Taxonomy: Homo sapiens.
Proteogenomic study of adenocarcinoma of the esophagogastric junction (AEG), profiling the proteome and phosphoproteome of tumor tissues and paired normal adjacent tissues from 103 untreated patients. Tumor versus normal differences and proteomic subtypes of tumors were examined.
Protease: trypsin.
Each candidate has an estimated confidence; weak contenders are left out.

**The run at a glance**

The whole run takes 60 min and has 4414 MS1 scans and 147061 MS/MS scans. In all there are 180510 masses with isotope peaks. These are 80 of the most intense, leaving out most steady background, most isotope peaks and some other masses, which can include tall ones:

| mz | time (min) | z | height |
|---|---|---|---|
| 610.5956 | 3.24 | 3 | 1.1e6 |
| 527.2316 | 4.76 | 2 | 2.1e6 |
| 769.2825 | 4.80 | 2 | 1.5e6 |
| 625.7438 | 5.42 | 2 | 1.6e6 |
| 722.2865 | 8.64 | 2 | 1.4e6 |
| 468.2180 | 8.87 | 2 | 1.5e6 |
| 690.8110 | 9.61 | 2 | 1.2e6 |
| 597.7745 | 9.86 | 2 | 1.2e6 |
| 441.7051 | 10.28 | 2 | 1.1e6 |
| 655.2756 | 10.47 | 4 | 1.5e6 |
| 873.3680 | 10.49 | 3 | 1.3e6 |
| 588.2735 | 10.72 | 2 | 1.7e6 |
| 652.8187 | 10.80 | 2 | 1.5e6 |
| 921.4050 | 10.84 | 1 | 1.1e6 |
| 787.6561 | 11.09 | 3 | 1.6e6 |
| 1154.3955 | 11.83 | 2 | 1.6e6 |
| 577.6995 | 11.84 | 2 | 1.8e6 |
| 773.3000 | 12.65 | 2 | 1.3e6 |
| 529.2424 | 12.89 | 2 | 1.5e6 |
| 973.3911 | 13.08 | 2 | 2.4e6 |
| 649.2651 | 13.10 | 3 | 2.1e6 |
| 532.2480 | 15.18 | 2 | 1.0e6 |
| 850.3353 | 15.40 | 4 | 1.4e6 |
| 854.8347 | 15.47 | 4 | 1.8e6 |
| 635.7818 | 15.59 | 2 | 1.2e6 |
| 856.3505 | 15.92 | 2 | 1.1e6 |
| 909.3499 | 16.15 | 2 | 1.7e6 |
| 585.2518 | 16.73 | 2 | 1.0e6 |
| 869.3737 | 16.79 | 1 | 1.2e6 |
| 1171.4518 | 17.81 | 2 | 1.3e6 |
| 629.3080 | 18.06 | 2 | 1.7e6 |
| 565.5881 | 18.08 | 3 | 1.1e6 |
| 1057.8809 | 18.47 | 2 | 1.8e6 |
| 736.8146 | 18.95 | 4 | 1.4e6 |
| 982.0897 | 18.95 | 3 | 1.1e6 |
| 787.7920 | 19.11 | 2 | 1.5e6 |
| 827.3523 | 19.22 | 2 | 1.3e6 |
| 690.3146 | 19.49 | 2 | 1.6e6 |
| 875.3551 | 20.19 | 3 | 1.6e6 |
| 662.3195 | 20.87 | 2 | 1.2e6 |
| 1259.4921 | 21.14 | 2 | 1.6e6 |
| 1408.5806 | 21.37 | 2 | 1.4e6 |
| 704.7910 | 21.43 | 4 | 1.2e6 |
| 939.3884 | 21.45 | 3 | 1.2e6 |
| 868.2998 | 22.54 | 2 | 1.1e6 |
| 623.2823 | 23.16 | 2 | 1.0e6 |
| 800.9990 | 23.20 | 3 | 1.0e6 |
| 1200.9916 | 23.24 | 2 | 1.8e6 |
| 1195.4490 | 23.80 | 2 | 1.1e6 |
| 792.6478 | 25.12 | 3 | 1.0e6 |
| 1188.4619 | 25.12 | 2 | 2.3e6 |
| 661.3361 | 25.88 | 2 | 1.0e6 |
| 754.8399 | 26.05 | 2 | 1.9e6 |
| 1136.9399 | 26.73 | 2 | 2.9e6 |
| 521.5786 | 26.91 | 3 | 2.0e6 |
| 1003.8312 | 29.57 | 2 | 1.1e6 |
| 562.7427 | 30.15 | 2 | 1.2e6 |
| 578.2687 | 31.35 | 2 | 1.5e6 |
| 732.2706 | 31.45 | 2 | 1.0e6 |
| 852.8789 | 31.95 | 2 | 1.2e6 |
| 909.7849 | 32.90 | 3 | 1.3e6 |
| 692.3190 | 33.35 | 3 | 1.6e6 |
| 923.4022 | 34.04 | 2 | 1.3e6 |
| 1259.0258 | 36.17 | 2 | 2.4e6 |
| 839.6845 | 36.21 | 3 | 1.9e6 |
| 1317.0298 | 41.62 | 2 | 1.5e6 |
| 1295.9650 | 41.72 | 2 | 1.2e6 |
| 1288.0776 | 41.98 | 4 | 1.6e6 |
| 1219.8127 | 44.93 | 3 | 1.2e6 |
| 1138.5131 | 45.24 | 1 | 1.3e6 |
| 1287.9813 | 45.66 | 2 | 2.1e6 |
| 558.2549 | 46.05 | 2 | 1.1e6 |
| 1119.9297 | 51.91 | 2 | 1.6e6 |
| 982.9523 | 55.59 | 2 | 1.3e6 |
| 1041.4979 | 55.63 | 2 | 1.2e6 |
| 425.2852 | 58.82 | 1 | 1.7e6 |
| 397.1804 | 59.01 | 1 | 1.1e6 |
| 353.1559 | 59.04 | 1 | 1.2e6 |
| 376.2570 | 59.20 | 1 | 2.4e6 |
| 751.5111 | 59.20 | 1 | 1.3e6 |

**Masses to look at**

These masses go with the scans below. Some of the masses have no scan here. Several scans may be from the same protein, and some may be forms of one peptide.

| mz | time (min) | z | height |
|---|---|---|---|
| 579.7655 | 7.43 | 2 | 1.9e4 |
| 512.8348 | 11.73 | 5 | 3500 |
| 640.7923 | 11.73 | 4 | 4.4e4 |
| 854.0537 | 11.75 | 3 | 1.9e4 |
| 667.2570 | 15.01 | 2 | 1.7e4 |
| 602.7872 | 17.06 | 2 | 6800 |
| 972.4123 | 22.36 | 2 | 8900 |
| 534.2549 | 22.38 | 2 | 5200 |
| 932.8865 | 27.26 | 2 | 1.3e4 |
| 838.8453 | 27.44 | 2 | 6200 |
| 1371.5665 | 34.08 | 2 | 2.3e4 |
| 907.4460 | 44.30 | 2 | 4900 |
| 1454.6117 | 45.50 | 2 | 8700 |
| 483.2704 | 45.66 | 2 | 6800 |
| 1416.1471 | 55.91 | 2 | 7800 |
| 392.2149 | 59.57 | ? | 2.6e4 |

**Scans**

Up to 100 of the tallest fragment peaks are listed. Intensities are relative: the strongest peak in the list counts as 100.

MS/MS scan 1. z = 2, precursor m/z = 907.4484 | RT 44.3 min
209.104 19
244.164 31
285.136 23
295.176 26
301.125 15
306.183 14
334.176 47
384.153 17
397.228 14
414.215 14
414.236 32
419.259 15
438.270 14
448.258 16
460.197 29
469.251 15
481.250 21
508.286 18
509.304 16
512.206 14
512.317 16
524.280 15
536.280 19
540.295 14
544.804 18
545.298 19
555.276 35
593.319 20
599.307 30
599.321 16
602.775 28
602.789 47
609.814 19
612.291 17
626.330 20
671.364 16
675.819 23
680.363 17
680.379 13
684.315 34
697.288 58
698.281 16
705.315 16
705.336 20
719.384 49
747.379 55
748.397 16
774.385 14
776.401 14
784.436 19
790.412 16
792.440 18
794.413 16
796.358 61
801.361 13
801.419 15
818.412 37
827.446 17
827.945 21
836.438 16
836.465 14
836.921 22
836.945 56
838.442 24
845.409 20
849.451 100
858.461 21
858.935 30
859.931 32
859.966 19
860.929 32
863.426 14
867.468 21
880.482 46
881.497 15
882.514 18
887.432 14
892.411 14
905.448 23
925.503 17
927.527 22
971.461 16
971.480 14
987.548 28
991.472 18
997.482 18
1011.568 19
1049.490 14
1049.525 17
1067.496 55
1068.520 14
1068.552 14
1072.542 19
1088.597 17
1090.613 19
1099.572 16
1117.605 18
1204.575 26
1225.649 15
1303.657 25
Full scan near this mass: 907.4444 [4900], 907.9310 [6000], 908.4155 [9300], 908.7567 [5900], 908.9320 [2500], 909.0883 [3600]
Best match: YGLIYHASLVGQTS[+79.9663]PK
Probability: 85%
Alternative assignments: YGLIYHASLVGQT[+79.9663]SPK 15%
The peaks do not settle the modification site.
Peak identities (first sequence):
| m/z | ion |
|---|---|
| 796.358 | y7 |
| 697.288 | y6 |
| 1067.496 | y10 |
| 747.379 | b6 |
| 719.384 | a6 |
| 602.789 | y11++ |
| 334.176 | b3 |
| 818.412 | b7 |
| 684.315 | y12++ |
| 414.236 | y4-H3PO4 |
| 244.164 | y2 |
| 1204.575 | y11 |
| 675.819 | y12-NH3++ |
| 905.448 | b8 |
| 858.461 | precursor-H3PO4++ |
| 1117.605 | b10 |
| 599.321 | y6-H3PO4 |
| 1099.572 | b10-H2O |
| 414.215 | int IYH |
| 887.432 | b8-H2O |
| 892.411 | y8-NH3 |
| 512.206 | y4 |
| 306.183 | a3 |
| 1049.490 | y10-H2O |

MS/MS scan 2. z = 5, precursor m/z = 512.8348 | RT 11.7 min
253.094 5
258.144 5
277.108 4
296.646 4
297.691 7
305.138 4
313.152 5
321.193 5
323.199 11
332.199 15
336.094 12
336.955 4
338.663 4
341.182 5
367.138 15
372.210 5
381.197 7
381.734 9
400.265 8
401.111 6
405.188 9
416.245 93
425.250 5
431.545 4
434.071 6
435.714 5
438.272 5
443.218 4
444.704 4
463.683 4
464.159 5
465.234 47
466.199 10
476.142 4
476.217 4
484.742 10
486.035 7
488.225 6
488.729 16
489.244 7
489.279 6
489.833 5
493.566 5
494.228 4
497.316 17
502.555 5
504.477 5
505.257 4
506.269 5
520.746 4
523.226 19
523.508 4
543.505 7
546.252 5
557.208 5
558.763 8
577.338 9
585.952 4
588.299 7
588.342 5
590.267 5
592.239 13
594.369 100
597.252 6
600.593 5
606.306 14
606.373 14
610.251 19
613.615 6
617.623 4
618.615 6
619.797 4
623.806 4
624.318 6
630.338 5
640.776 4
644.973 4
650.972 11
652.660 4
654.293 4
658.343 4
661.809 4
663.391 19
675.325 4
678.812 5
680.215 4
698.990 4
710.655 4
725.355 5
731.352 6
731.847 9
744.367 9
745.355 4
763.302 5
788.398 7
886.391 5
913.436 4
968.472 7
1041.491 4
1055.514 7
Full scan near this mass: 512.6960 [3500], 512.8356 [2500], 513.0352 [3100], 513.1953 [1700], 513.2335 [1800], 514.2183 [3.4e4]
Best match: DHNVGSPPKS[+79.9663]PTHASPQHTQTEK
Probability: 80%
Alternative assignments: DHNVGS[+79.9663]PPKSPTHASPQHTQTEK 10%
The peaks do not settle the modification site.
Peak identities (first sequence):
| m/z | ion |
|---|---|
| 523.226 | b5 |
| 610.251 | b6 |
| 367.138 | b3 |
| 606.306 | y5 |
| 592.239 | b6-H2O |
| 650.972 | y17+++ |
| 484.742 | y8++ |
| 466.199 | b4 |
| 731.847 | y13++ 13C |
| 968.472 | y8 |
| 588.299 | y5-H2O |
| 1055.514 | y9 |
| 731.352 | y13++ |
| 618.615 | y16+++ |
| 253.094 | b2 |
| 502.555 | b14+++ |
| 725.355 | y6-H2O |
| 341.182 | int VGSP |
| 258.144 | y2-H2O |
| 489.833 | y22^5 |
| 313.152 | int SPQ |
| 640.776 | b12-NH3++ |
| 505.257 | y4 |
| 698.990 | y19+++ |
| 623.806 | y11-NH3++ |

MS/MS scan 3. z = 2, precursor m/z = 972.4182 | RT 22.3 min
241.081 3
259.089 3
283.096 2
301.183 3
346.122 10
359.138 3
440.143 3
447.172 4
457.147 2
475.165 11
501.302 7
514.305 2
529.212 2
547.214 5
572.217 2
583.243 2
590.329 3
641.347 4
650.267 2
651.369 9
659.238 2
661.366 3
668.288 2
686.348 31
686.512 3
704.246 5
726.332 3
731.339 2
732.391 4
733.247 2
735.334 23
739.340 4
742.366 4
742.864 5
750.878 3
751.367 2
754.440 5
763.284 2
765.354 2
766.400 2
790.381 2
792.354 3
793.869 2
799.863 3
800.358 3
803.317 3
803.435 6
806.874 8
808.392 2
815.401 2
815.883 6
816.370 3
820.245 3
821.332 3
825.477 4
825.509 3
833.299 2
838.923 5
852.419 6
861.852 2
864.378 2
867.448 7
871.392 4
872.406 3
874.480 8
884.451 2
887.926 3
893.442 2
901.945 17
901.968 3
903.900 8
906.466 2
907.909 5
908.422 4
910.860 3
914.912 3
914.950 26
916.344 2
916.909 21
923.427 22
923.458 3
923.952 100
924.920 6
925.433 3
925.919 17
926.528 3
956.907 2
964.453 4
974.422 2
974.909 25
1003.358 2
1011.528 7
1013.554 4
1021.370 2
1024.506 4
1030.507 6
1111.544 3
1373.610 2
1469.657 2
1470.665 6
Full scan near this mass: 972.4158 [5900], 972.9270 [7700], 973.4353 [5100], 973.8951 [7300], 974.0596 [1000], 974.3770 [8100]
Best match: SEEEPC[+57.0215]TSTAIAS[+79.9663]PEKK
Probability: 99%
Alternative assignments: nothing close
Peak identities:
| m/z | ion |
|---|---|
| 686.348 | y13-H3PO4++ |
| 735.334 | y13++ |
| 923.427 | precursor-H3PO4++ |
| 475.165 | b4 |
| 346.122 | b3 |
| 501.302 | y4 |
| 852.419 | y7 |
| 754.440 | y7-H3PO4 |
| 547.214 | int PC[+57.0215]TST |
| 447.172 | a4 |
| 1024.506 | y9 |
| 1013.554 | y10-H3PO4 |
| 825.477 | y8-H3PO4 |
| 739.340 | y6 |
| 726.332 | y13-H2O++ |
| 926.528 | y9-H3PO4 |
| 1111.544 | y10 |
| 359.138 | int PC[+57.0215]T |
| 923.458 | y8 |
| 800.358 | y14++ 13C |
| 799.863 | y14++ |
| 750.878 | y14-H3PO4++ |
| 572.217 | b5 |
| 815.401 | y15-H3PO4++ |
| 1021.370 | b9 |
| 864.378 | y15++ |
| 1003.358 | b9-H2O |
| 668.288 | y5 |
| 1469.657 | y13 |
| 833.299 | b7 |

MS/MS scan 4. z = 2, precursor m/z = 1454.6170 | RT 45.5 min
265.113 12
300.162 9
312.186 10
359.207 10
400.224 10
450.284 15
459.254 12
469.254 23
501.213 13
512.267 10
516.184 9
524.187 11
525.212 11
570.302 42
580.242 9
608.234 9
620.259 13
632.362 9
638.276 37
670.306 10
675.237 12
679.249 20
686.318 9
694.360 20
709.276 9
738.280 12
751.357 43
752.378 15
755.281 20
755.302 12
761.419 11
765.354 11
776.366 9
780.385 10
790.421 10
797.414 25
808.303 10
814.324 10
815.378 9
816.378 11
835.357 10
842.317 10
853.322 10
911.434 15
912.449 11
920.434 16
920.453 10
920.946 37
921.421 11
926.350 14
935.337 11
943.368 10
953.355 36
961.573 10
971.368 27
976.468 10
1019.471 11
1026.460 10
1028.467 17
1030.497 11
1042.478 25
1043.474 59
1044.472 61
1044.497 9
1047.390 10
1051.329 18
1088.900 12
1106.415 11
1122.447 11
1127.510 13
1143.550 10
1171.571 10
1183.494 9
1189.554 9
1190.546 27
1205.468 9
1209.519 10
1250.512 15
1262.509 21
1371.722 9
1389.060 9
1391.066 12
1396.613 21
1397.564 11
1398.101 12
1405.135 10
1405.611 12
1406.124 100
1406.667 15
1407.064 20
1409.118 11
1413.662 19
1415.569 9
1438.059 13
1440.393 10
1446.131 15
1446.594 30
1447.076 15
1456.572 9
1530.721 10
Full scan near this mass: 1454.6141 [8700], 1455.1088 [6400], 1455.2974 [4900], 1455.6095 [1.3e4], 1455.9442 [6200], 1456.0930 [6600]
Best match: EYYSTES[+79.9663]EPLTNGGQKPSSSDTFFR isolated at M+1
Probability: 40%
Alternative assignments: EYYS[+79.9663]TESEPLTNGGQKPSSSDTFFR isolated at M+1 25%; EYYST[+79.9663]ESEPLTNGGQKPSSSDTFFR isolated at M+1 10%
The peaks do not settle the modification site.
Peak identities (first sequence):
| m/z | ion |
|---|---|
| 1044.472 | y9 13C |
| 1043.474 | y9 |
| 570.302 | y4 |
| 971.368 | b8-H3PO4 |
| 469.254 | y3 |
| 755.281 | b6-H2O |
| 1413.662 | y13 |
| 1051.329 | b8-H2O |
| 911.434 | y17-NH3++ |
| 842.317 | b7-H3PO4 |
| 1171.571 | y10 |
| 1405.135 | precursor-H3PO4++ |

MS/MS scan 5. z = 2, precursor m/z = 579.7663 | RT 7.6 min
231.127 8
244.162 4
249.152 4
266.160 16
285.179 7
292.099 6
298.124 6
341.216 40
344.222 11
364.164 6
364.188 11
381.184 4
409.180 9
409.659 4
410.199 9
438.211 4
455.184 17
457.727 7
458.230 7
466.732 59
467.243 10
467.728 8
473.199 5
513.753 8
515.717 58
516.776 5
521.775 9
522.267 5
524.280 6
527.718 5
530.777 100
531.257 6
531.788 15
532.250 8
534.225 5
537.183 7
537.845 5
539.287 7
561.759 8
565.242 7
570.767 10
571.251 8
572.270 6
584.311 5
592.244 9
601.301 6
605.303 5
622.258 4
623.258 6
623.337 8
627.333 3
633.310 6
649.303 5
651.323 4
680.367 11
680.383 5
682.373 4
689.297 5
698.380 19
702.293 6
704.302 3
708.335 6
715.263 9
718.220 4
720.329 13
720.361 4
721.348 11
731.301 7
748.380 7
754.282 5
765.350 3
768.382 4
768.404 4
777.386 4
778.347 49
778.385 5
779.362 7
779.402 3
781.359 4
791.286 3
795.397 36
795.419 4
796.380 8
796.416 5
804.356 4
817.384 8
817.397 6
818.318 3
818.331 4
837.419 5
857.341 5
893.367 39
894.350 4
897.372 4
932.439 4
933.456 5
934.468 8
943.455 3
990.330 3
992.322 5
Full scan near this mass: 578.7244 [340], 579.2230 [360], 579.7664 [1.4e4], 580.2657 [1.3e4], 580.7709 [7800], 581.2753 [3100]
Best match: KHDNVGS[+79.9663]PPK
Probability: 75%
Alternative assignments: nothing close
Peak identities:
| m/z | ion |
|---|---|
| 530.777 | precursor-H3PO4++ |
| 466.732 | y9-H3PO4++ |
| 515.717 | y9++ |
| 778.347 | y7 |
| 341.216 | y3 |
| 893.367 | y8 |
| 795.397 | y8-H3PO4 |
| 266.160 | b2 |
| 720.329 | b7-H3PO4 |
| 680.367 | y7-H3PO4 |
| 570.767 | precursor-H2O++ |
| 571.251 | precursor-NH3++ |
| 458.230 | b9-H3PO4++ 13C |
| 457.727 | b9-H3PO4++ |
| 565.242 | y5 |
| 633.310 | b6-H2O |
| 364.164 | b3-NH3 |
| 817.397 | b8-H3PO4 |
| 651.323 | b6 |
| 244.162 | y2 |
| 409.659 | b7++ |
| 381.184 | b3 |
| 897.372 | b8-H2O |
| 932.439 | y9-H3PO4 |
| 818.318 | b7 |

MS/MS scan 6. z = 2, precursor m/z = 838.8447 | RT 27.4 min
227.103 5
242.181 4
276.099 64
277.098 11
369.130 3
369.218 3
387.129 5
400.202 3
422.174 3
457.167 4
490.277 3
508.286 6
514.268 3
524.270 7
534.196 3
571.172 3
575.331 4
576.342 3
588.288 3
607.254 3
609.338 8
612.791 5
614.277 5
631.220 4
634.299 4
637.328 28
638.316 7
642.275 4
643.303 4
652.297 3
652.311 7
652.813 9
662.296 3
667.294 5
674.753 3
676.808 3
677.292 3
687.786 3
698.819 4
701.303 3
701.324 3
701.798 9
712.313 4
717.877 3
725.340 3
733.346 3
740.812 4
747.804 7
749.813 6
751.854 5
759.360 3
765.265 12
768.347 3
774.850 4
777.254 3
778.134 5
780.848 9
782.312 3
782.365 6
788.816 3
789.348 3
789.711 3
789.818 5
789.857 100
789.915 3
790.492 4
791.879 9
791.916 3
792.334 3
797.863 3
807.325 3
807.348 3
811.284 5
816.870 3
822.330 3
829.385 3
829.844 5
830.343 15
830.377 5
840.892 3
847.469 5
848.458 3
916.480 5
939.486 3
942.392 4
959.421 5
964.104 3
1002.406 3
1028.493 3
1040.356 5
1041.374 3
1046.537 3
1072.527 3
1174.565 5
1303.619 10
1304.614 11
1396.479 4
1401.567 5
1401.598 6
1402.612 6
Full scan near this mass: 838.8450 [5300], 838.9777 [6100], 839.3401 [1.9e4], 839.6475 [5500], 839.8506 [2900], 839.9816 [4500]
Best match: HIKEEPLS[+79.9663]EEEPC[+57.0215]
Probability: 99%
Alternative assignments: nothing close
Peak identities:
| m/z | ion |
|---|---|
| 789.857 | precursor-H3PO4++ |
| 276.099 | y2 |
| 637.328 | b5 |
| 830.343 | precursor-NH3++ |
| 765.265 | int PLS[+79.9663]EEE |
| 1304.614 | b11-H3PO4 13C |
| 1303.619 | b11-H3PO4 |
| 652.813 | b11-H3PO4++ 13C |
| 652.311 | b11-H3PO4++ |
| 508.286 | b4 |
| 1402.612 | b11 13C |
| 1401.598 | b11 |
| 749.813 | b12++ |
| 916.480 | b8-H3PO4 |
| 829.844 | precursor-H2O++ |
| 1040.356 | y8 |
| 1174.565 | b10-H3PO4 |
| 847.469 | b7 |
| 387.129 | y3-H2O |
| 227.103 | int EP |
| 942.392 | y8-H3PO4 |
| 740.812 | b12-H2O++ |
| 490.277 | b4-H2O |
| 534.196 | y4 |
| 701.303 | b11++ |

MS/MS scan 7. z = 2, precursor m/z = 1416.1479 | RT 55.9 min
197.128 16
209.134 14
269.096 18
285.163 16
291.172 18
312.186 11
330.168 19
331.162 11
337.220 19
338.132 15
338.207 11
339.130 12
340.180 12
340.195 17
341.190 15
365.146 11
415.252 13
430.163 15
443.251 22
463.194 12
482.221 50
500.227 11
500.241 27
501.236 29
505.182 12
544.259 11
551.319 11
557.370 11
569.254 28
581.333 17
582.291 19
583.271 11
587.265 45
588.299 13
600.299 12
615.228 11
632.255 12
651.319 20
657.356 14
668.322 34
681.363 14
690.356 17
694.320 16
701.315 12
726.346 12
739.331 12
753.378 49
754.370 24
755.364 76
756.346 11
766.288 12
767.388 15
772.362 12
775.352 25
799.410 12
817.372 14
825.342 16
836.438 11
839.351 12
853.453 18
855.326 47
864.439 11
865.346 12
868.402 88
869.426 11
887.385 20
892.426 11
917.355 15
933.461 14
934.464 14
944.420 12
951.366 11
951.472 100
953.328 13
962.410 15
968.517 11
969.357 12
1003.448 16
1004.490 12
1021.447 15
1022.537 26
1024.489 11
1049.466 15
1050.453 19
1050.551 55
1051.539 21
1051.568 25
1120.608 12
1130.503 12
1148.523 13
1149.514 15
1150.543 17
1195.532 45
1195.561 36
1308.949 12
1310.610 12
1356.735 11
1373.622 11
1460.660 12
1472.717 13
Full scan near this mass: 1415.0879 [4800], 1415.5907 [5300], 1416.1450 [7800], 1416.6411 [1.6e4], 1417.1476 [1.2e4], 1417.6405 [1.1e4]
Best match: SPVSESVS[+79.9663]PVVPDYLPTEN[+0.9840]GDFLSSK
Probability: 60%
Alternative assignments: nothing close
Peak identities:
| m/z | ion |
|---|---|
| 951.472 | b10-H3PO4 |
| 868.402 | y8 |
| 755.364 | b8-H3PO4 |
| 1050.551 | b11-H3PO4 |
| 482.221 | b5-H2O |
| 753.378 | y7 |
| 587.265 | b6 |
| 1195.561 | y11 |
| 668.322 | b7-H2O |
| 569.254 | b6-H2O |
| 500.241 | b5 |
| 581.333 | y5 |
| 1049.466 | b10 |
| 1148.523 | b11 |
| 463.194 | int VS[+79.9663]PV |
| 1130.503 | b11-H2O |
| 615.228 | int PTEN[+0.9840]GD |
| 1024.489 | y19-H3PO4++ |

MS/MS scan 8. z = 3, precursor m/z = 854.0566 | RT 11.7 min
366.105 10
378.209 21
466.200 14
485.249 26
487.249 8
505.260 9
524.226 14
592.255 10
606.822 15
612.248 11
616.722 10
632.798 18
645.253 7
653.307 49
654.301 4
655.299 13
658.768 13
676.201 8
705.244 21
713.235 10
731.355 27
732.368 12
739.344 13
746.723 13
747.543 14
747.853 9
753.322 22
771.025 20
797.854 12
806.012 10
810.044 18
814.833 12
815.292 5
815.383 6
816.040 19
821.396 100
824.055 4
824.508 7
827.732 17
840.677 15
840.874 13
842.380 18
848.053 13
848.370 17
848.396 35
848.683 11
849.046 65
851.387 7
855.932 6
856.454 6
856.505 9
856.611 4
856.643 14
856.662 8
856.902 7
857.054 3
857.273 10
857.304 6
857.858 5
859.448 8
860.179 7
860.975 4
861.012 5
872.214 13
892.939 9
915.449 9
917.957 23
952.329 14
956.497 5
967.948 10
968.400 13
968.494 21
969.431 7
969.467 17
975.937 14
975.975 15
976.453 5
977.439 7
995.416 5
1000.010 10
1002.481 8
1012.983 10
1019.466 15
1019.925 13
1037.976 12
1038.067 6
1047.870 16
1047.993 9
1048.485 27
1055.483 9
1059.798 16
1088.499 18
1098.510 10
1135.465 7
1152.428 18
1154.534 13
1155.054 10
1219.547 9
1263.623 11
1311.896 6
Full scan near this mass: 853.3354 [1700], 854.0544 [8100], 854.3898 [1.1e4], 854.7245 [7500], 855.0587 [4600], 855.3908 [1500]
Best match: DHNVGSPPKS[+79.9663]PTHASPQHTQTEK
Probability: 55%
Alternative assignments: DHNVGS[+79.9663]PPKSPTHASPQHTQTEK 25%; DHNVGSPPKSPTHAS[+79.9663]PQHTQTEK 10%
The peaks do not settle the modification site.
Peak identities (first sequence):
| m/z | ion |
|---|---|
| 821.396 | precursor-H3PO4+++ |
| 731.355 | y13++ |
| 753.322 | b14++ |
| 968.494 | y8 |
| 1088.499 | y20-H2O++ |
| 848.370 | precursor-NH3+++ |
| 1019.466 | y18++ |
| 975.975 | y17++ |
| 466.200 | b4 |
| 848.053 | precursor-H2O+++ |
| 1154.534 | y21++ |
| 1019.925 | b19-NH3++ |
| 1263.623 | y11 |
| 592.255 | b6-H2O |
| 366.105 | int S[+79.9663]PT |
| 1047.993 | y19++ |
| 505.260 | y4 |
| 747.853 | b15-H3PO4++ |
| 915.449 | b9-NH3 |
| 487.249 | y4-H2O |
| 969.431 | b18-NH3++ |

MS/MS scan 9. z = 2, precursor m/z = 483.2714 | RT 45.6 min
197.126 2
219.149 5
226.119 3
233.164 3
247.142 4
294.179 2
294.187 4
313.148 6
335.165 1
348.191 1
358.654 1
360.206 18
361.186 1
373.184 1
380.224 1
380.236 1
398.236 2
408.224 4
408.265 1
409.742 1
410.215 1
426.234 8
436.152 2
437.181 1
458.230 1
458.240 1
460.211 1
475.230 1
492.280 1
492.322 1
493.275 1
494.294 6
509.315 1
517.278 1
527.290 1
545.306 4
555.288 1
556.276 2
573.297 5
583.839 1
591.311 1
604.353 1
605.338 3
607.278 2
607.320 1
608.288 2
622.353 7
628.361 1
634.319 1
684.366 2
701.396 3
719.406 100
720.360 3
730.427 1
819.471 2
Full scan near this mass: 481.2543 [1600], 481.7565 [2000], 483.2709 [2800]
Best match: FVPQSLFK
Probability: 90%
Alternative assignments: nothing close
Peak identities:
| m/z | ion |
|---|---|
| 719.406 | y6 |
| 360.206 | y6++ |
| 426.234 | int PQSL |
| 622.353 | y5 |
| 494.294 | y4 |
| 313.148 | int PQS |
| 573.297 | int PQSLF |
| 219.149 | a2 |
| 247.142 | b2 |
| 226.119 | int PQ |
| 701.396 | y6-H2O |
| 197.126 | int VP |
| 294.179 | y2 |
| 409.742 | y7++ |
| 348.191 | int SLF |

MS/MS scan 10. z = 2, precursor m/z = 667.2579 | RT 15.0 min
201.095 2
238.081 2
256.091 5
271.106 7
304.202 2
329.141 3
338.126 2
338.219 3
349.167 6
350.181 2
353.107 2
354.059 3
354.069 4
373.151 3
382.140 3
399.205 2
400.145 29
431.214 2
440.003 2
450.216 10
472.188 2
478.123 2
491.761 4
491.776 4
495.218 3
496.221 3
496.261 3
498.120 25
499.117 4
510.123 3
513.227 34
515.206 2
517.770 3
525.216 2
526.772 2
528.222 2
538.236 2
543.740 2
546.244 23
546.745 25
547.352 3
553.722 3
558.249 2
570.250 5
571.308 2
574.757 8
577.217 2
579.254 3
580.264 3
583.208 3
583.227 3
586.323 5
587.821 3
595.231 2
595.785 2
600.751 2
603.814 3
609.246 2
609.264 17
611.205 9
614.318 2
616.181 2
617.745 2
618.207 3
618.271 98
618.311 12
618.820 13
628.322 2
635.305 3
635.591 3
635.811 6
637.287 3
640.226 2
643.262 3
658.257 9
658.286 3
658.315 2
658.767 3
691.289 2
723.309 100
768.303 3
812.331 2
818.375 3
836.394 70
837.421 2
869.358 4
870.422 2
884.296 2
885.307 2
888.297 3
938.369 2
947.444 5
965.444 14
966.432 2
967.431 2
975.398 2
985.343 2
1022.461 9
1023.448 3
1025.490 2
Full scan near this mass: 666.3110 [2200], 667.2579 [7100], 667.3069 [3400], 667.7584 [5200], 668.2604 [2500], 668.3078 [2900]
Best match: SGS[+79.9663]GEIGSETSDK
Probability: 98%
Alternative assignments: nothing close
Peak identities:
| m/z | ion |
|---|---|
| 723.309 | y7 |
| 618.271 | precursor-H3PO4++ |
| 836.394 | y8 |
| 513.227 | b6-H3PO4 |
| 400.145 | b5-H3PO4 |
| 498.120 | b5 |
| 546.745 | y11-H3PO4++ 13C |
| 546.244 | y11-H3PO4++ |
| 965.444 | y9 |
| 450.216 | y4 |
| 1022.461 | y10 |
| 611.205 | b6 |
| 658.257 | precursor-H2O++ |
| 574.757 | y12-H3PO4++ |
| 349.167 | y3 |
| 570.250 | b7-H3PO4 |
| 354.069 | int S[+79.9663]GE |
| 583.208 | a6 |
| 818.375 | y8-H2O |
| 579.254 | y5 |
| 595.231 | y11++ |
| 985.343 | b10 |
| 884.296 | b9 |

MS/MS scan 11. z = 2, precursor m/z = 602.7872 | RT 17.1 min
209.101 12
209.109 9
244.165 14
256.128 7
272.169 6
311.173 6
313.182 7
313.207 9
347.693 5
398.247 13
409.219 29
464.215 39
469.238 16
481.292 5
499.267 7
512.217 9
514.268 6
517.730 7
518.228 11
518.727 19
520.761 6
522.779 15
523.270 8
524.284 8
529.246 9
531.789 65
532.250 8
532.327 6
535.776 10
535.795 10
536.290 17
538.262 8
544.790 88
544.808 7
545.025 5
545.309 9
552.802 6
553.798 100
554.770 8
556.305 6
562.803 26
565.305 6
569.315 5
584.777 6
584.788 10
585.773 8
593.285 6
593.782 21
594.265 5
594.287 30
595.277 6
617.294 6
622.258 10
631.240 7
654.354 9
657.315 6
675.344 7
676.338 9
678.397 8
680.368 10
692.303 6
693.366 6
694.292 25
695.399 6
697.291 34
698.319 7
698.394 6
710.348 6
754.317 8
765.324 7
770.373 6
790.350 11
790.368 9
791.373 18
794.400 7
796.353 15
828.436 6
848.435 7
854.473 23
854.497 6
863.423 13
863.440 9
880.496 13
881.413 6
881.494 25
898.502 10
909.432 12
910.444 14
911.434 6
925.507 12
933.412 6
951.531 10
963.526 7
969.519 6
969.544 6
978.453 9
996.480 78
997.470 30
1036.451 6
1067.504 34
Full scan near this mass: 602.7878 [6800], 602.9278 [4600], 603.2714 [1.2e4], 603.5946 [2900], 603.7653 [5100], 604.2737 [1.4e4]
Against scan 1, this peptide measures about 609.32 Da lighter. The peaks in common include scan 1's y2, y4, y6, y7 and y10.
Best match: HASLVGQTS[+79.9663]PK
Probability: 95%
Alternative assignments: nothing close
Peak identities:
| m/z | ion |
|---|---|
| 553.798 | precursor-H3PO4++ |
| 996.480 | y9 |
| 1067.504 | y10 |
| 697.291 | y6 |
| 594.287 | precursor-NH3++ |
| 409.219 | b4 |
| 593.782 | precursor-H2O++ |
| 796.353 | y7 |
| 244.165 | y2 |
| 209.101 | b2 |
| 909.432 | y8 |
| 622.258 | y5-H2O |
| 898.502 | y9-H3PO4 |
| 863.440 | b9-H3PO4 |
| 676.338 | b7-NH3 |
| 978.453 | y9-H2O |
| 512.217 | y4 |
| 794.400 | b8 |
| 313.182 | y3-H3PO4 |
| 565.305 | b6 |
| 693.366 | b7 |
| 969.544 | y10-H3PO4 |
| 698.394 | y7-H3PO4 |

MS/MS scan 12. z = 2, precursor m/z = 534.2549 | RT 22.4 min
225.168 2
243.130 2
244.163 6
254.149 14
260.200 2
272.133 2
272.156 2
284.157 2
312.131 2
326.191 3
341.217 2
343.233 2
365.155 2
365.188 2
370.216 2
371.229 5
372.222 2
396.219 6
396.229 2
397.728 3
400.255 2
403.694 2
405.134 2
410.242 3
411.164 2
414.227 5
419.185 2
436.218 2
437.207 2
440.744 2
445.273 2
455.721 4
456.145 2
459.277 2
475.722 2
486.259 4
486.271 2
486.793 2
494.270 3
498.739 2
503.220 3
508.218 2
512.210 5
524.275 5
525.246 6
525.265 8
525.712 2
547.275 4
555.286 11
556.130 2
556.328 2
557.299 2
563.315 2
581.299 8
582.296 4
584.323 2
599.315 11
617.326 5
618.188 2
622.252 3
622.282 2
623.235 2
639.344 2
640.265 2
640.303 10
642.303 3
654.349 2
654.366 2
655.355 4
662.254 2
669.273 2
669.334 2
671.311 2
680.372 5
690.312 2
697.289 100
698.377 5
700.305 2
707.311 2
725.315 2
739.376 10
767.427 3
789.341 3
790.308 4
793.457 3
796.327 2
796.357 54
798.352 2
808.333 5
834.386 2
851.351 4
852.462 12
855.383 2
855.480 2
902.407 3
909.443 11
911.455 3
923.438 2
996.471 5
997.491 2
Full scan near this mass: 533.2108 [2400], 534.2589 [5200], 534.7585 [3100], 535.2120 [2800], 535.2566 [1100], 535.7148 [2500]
Against scan 11, this peptide measures about 137.06 Da lighter. Shared peaks include scan 11's y2, y4, y6, y7, y8 and y9. Shifted by that mass: scan 11's b4 to 272.156 (b3 here).
Best match: ASLVGQTS[+79.9663]PK
Probability: 98%
Alternative assignments: nothing close
Peak identities:
| m/z | ion |
|---|---|
| 697.289 | y6 |
| 796.357 | y7 |
| 254.149 | b3-H2O |
| 599.315 | y6-H3PO4 |
| 909.443 | y8 |
| 525.246 | precursor-H2O++ |
| 244.163 | y2 |
| 698.377 | y7-H3PO4 |
| 996.471 | y9 |
| 414.227 | y4-H3PO4 |
| 512.210 | y4 |
| 371.229 | b4 |
| 410.242 | b5-H2O |
| 622.252 | y5-H2O |
| 640.265 | y5 |
| 498.739 | y9++ |
| 312.131 | y5-NH3++ |
| 343.233 | a4 |
| 623.235 | y5-NH3 |
| 639.344 | b7-H2O |
| 411.164 | y3 |
| 272.156 | b3 |

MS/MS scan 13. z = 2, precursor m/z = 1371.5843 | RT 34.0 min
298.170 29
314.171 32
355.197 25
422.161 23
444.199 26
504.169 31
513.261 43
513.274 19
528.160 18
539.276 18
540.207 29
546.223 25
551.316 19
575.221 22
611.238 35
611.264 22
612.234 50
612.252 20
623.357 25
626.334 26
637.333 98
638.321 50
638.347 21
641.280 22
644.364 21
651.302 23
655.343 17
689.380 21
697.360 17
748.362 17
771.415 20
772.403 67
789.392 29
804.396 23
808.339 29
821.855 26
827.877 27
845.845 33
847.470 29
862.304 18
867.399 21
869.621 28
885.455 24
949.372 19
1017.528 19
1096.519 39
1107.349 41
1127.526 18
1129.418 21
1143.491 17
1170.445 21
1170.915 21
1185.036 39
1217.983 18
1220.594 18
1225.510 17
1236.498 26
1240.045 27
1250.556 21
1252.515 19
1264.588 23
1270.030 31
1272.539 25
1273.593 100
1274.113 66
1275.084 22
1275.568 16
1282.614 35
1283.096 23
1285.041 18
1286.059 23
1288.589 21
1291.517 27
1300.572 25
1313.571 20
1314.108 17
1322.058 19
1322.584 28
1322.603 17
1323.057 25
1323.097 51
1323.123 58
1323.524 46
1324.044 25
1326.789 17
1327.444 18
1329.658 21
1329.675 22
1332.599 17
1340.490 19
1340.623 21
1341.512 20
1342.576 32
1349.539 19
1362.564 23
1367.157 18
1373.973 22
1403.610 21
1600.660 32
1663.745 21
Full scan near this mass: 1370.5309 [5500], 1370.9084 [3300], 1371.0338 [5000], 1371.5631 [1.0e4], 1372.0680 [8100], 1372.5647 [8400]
Best match: HIKEEPLS[+79.9663]EEEPC[+57.0215]TSTAIAS[+79.9663]PEK
Probability: 35%
Alternative assignments: HIKEEPLSEEEPC[+57.0215]T[+79.9663]STAIAS[+79.9663]PEK 20%; HIKEEPLSEEEPC[+57.0215]TS[+79.9663]TAIAS[+79.9663]PEK 15%; HIKEEPLSEEEPC[+57.0215]TST[+79.9663]AIAS[+79.9663]PEK 15%
The peaks do not settle the modification site.
Peak identities (first sequence):
| m/z | ion |
|---|---|
| 637.333 | b5 |
| 1323.097 | precursor-H3PO4++ 13C |
| 513.261 | y5-H3PO4 |
| 1185.036 | b21-H3PO4++ |
| 611.238 | y5 |
| 540.207 | y4 |
| 847.470 | b7 |
| 355.197 | y3-H2O |
| 1272.539 | b10 |
| 885.455 | y9-H3PO4 |
| 1362.564 | precursor-H2O++ |
| 1322.603 | precursor-H3PO4++ |
| 1225.510 | b21-NH3++ |
| 1143.491 | b9 |

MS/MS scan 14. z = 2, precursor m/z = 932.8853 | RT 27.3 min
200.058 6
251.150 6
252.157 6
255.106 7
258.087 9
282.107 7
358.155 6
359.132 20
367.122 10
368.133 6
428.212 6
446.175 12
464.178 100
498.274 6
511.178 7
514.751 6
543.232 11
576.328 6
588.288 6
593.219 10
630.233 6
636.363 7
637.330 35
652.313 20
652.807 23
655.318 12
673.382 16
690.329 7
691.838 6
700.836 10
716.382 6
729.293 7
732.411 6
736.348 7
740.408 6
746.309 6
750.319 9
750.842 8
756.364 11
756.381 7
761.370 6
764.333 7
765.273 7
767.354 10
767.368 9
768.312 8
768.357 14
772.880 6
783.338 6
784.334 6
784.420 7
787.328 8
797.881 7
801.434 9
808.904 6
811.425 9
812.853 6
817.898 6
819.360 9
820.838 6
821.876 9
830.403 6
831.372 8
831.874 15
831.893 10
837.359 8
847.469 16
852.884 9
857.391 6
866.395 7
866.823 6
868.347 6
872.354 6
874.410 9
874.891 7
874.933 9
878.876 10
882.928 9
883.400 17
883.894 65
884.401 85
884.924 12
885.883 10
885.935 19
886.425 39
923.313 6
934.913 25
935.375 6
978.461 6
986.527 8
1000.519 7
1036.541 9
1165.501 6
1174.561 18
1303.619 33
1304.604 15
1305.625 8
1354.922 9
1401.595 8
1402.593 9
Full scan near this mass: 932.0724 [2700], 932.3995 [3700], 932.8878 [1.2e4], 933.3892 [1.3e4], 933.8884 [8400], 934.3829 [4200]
Compared with scan 6, the neutral mass is about 188.08 Da heavier. Recurring here: scan 6's b5, b7 and b11. Moved by the same mass: scan 6's y2 to 464.178 (y4 here).
Best match: HIKEEPLS[+79.9663]EEEPC[+57.0215]TS
Probability: 99%
Alternative assignments: nothing close
Peak identities:
| m/z | ion |
|---|---|
| 464.178 | y4 |
| 884.401 | precursor-H3PO4++ 13C |
| 883.894 | precursor-H3PO4++ |
| 637.330 | b5 |
| 1303.619 | b11-H3PO4 |
| 652.313 | b11-H3PO4++ |
| 1174.561 | b10-H3PO4 |
| 847.469 | b7 |
| 831.874 | b14-H3PO4++ 13C |
| 446.175 | y4-H2O |
| 593.219 | y5 |
| 367.122 | y3 |
| 700.836 | b12-H3PO4++ |
| 1402.593 | b11 13C |
| 831.372 | b14-H3PO4++ |
| 1401.595 | b11 |
| 765.273 | int PLS[+79.9663]EEE |
| 716.382 | b6-H2O |
| 251.150 | b2 |
| 820.838 | b13-H2O++ |

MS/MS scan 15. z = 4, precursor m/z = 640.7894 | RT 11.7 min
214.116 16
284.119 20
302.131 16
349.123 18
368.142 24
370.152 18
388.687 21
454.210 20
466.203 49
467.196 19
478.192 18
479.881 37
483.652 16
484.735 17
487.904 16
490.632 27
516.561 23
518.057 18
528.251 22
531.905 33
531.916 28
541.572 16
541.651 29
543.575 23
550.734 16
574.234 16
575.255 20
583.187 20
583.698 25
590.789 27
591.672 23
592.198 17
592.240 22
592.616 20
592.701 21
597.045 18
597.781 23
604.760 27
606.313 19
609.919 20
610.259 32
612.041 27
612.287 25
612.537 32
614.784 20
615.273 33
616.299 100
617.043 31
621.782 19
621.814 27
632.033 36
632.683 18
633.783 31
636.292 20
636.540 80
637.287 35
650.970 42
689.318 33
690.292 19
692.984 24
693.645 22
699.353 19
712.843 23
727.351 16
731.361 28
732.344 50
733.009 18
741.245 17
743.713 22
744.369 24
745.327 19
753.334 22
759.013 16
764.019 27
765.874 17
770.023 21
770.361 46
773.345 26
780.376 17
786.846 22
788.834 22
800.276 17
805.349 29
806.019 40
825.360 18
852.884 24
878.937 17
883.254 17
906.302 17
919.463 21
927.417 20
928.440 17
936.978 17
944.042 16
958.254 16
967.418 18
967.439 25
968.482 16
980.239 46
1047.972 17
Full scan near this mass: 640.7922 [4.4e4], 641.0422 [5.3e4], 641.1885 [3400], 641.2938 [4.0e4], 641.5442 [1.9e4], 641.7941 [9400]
Best match: DHNVGSPPKS[+79.9663]PTHASPQHTQTEK
Probability: 65%
Alternative assignments: DHNVGSPPKSPTHAS[+79.9663]PQHTQTEK 10%; DHNVGS[+79.9663]PPKSPTHASPQHTQTEK 10%
The peaks do not settle the modification site.
Peak identities (first sequence):
| m/z | ion |
|---|---|
| 616.299 | precursor-H3PO4++++ |
| 636.540 | precursor-NH3++++ |
| 466.203 | b4 |
| 770.361 | y21+++ 13C |
| 650.970 | y17+++ |
| 610.259 | b6 |
| 805.349 | b22+++ |
| 731.361 | y13++ |
| 967.439 | y17-NH3++ |
| 543.575 | y14+++ |
| 592.240 | b6-H2O |
| 528.251 | y9++ |
| 753.334 | b14++ |
| 770.023 | y21+++ |
| 636.292 | precursor-H2O++++ |
| 927.417 | y16++ |
| 690.292 | b7-NH3 |
| 606.313 | y5 |
| 349.123 | b3-H2O |
| 1047.972 | y19++ |
| 765.874 | y14-H3PO4++ |
| 484.735 | y8++ |
| 487.904 | y13+++ |
| 968.482 | y8 |

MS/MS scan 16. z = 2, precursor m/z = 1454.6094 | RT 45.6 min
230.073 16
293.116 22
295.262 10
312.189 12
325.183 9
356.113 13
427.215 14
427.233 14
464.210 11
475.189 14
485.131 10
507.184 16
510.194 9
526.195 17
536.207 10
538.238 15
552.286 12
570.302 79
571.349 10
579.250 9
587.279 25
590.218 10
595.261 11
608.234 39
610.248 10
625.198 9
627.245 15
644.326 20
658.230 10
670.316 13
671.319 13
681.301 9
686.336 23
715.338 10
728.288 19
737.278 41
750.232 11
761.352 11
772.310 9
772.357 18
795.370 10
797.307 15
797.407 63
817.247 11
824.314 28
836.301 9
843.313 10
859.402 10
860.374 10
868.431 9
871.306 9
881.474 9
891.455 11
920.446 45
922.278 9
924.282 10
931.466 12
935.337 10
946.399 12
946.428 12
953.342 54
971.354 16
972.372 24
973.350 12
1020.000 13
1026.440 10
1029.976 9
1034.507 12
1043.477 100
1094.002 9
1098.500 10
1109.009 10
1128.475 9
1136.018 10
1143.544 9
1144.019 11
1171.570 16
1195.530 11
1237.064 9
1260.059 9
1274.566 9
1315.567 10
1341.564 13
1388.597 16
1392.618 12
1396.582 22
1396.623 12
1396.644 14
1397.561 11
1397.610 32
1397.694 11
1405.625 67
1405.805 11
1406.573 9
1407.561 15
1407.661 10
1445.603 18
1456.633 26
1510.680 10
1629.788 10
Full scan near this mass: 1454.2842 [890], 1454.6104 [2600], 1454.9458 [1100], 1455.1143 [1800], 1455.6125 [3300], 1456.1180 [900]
Best match: EYYSTES[+79.9663]EPLTNGGQKPSSSDTFFR isolated at M+1
Probability: 30%
Alternative assignments: EYY[+79.9663]STESEPLTN[+0.9840]GGQKPSSSDTFFR 20%; EYYS[+79.9663]TESEPLTNGGQKPSSSDTFFR isolated at M+1 15%; EYYSTESEPLT[+79.9663]NGGQKPSSSDTFFR isolated at M+1 10%
Peak identities (first sequence):
| m/z | ion |
|---|---|
| 1043.477 | y9 |
| 570.302 | y4 |
| 293.116 | b2 |
| 1396.582 | b12-H3PO4 |
| 772.357 | y6 |
| 1445.603 | precursor-NH3++ |
| 507.184 | int S[+79.9663]EPL |
| 1171.570 | y10 |
| 971.354 | b8-H3PO4 |
| 1396.644 | y13-NH3 |
| 670.316 | y12-NH3++ |
| 312.189 | int PLT |
| 552.286 | y4-H2O |
| 946.428 | y8 |
| 1510.680 | y14-NH3 |
| 1026.440 | y9-NH3 |
| 859.402 | y7 |
| 922.278 | b7-H2O |

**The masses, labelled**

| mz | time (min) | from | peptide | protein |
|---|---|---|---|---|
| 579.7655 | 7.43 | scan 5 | KHDNVGS[+79.9663]PPK (uncertain) | - |
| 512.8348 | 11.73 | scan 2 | DHNVGSPPKS[+79.9663]PTHASPQHTQTEK (site uncertain) | BLTP3B |
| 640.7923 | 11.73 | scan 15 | DHNVGSPPKS[+79.9663]PTHASPQHTQTEK (site uncertain) | BLTP3B |
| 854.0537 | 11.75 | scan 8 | DHNVGSPPKS[+79.9663]PTHASPQHTQTEK (site uncertain) | BLTP3B |
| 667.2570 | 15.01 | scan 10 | SGS[+79.9663]GEIGSETSDK | BLTP3B |
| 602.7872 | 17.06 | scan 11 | HASLVGQTS[+79.9663]PK | NOP58 |
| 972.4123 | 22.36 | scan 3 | SEEEPC[+57.0215]TSTAIAS[+79.9663]PEKK | NOP58 |
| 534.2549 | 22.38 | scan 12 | ASLVGQTS[+79.9663]PK | NOP58 |
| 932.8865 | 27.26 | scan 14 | HIKEEPLS[+79.9663]EEEPC[+57.0215]TS | NOP58 |
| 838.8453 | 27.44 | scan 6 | HIKEEPLS[+79.9663]EEEPC[+57.0215] | NOP58 |
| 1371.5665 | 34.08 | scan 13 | HIKEEPLS[+79.9663]EEEPC[+57.0215]TSTAIAS[+79.9663]PEK (site uncertain) | NOP58 |
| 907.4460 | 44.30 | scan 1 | YGLIYHASLVGQTS[+79.9663]PK (site uncertain) | NOP58 |
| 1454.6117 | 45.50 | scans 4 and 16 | EYYSTES[+79.9663]EPLTNGGQKPSSSDTFFR isolated at M+1 (only a guess) | BLTP3B, if the peptide is right |
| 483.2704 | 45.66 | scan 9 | FVPQSLFK | LIPF |
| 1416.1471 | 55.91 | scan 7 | SPVSESVS[+79.9663]PVVPDYLPTEN[+0.9840]GDFLSSK (uncertain) | BLTP3B, if the peptide is right |
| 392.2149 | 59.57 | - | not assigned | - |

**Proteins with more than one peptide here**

- Scans 1, 3, 6, 11, 12, 13 and 14: 7 peptides of Nucleolar protein 58 (NOP58, Q9Y2X3). These scans cover residues 338-353 and 495-518 of its 529 residues.
- Scans 2, 8, 10 and 15: 2 peptides of Bridge-like lipid transfer protein family member 3B (BLTP3B, A0JNW5). These scans cover residues 409-431 and 987-999 of its 1464 residues. Scans 4, 7 and 16 may belong here too.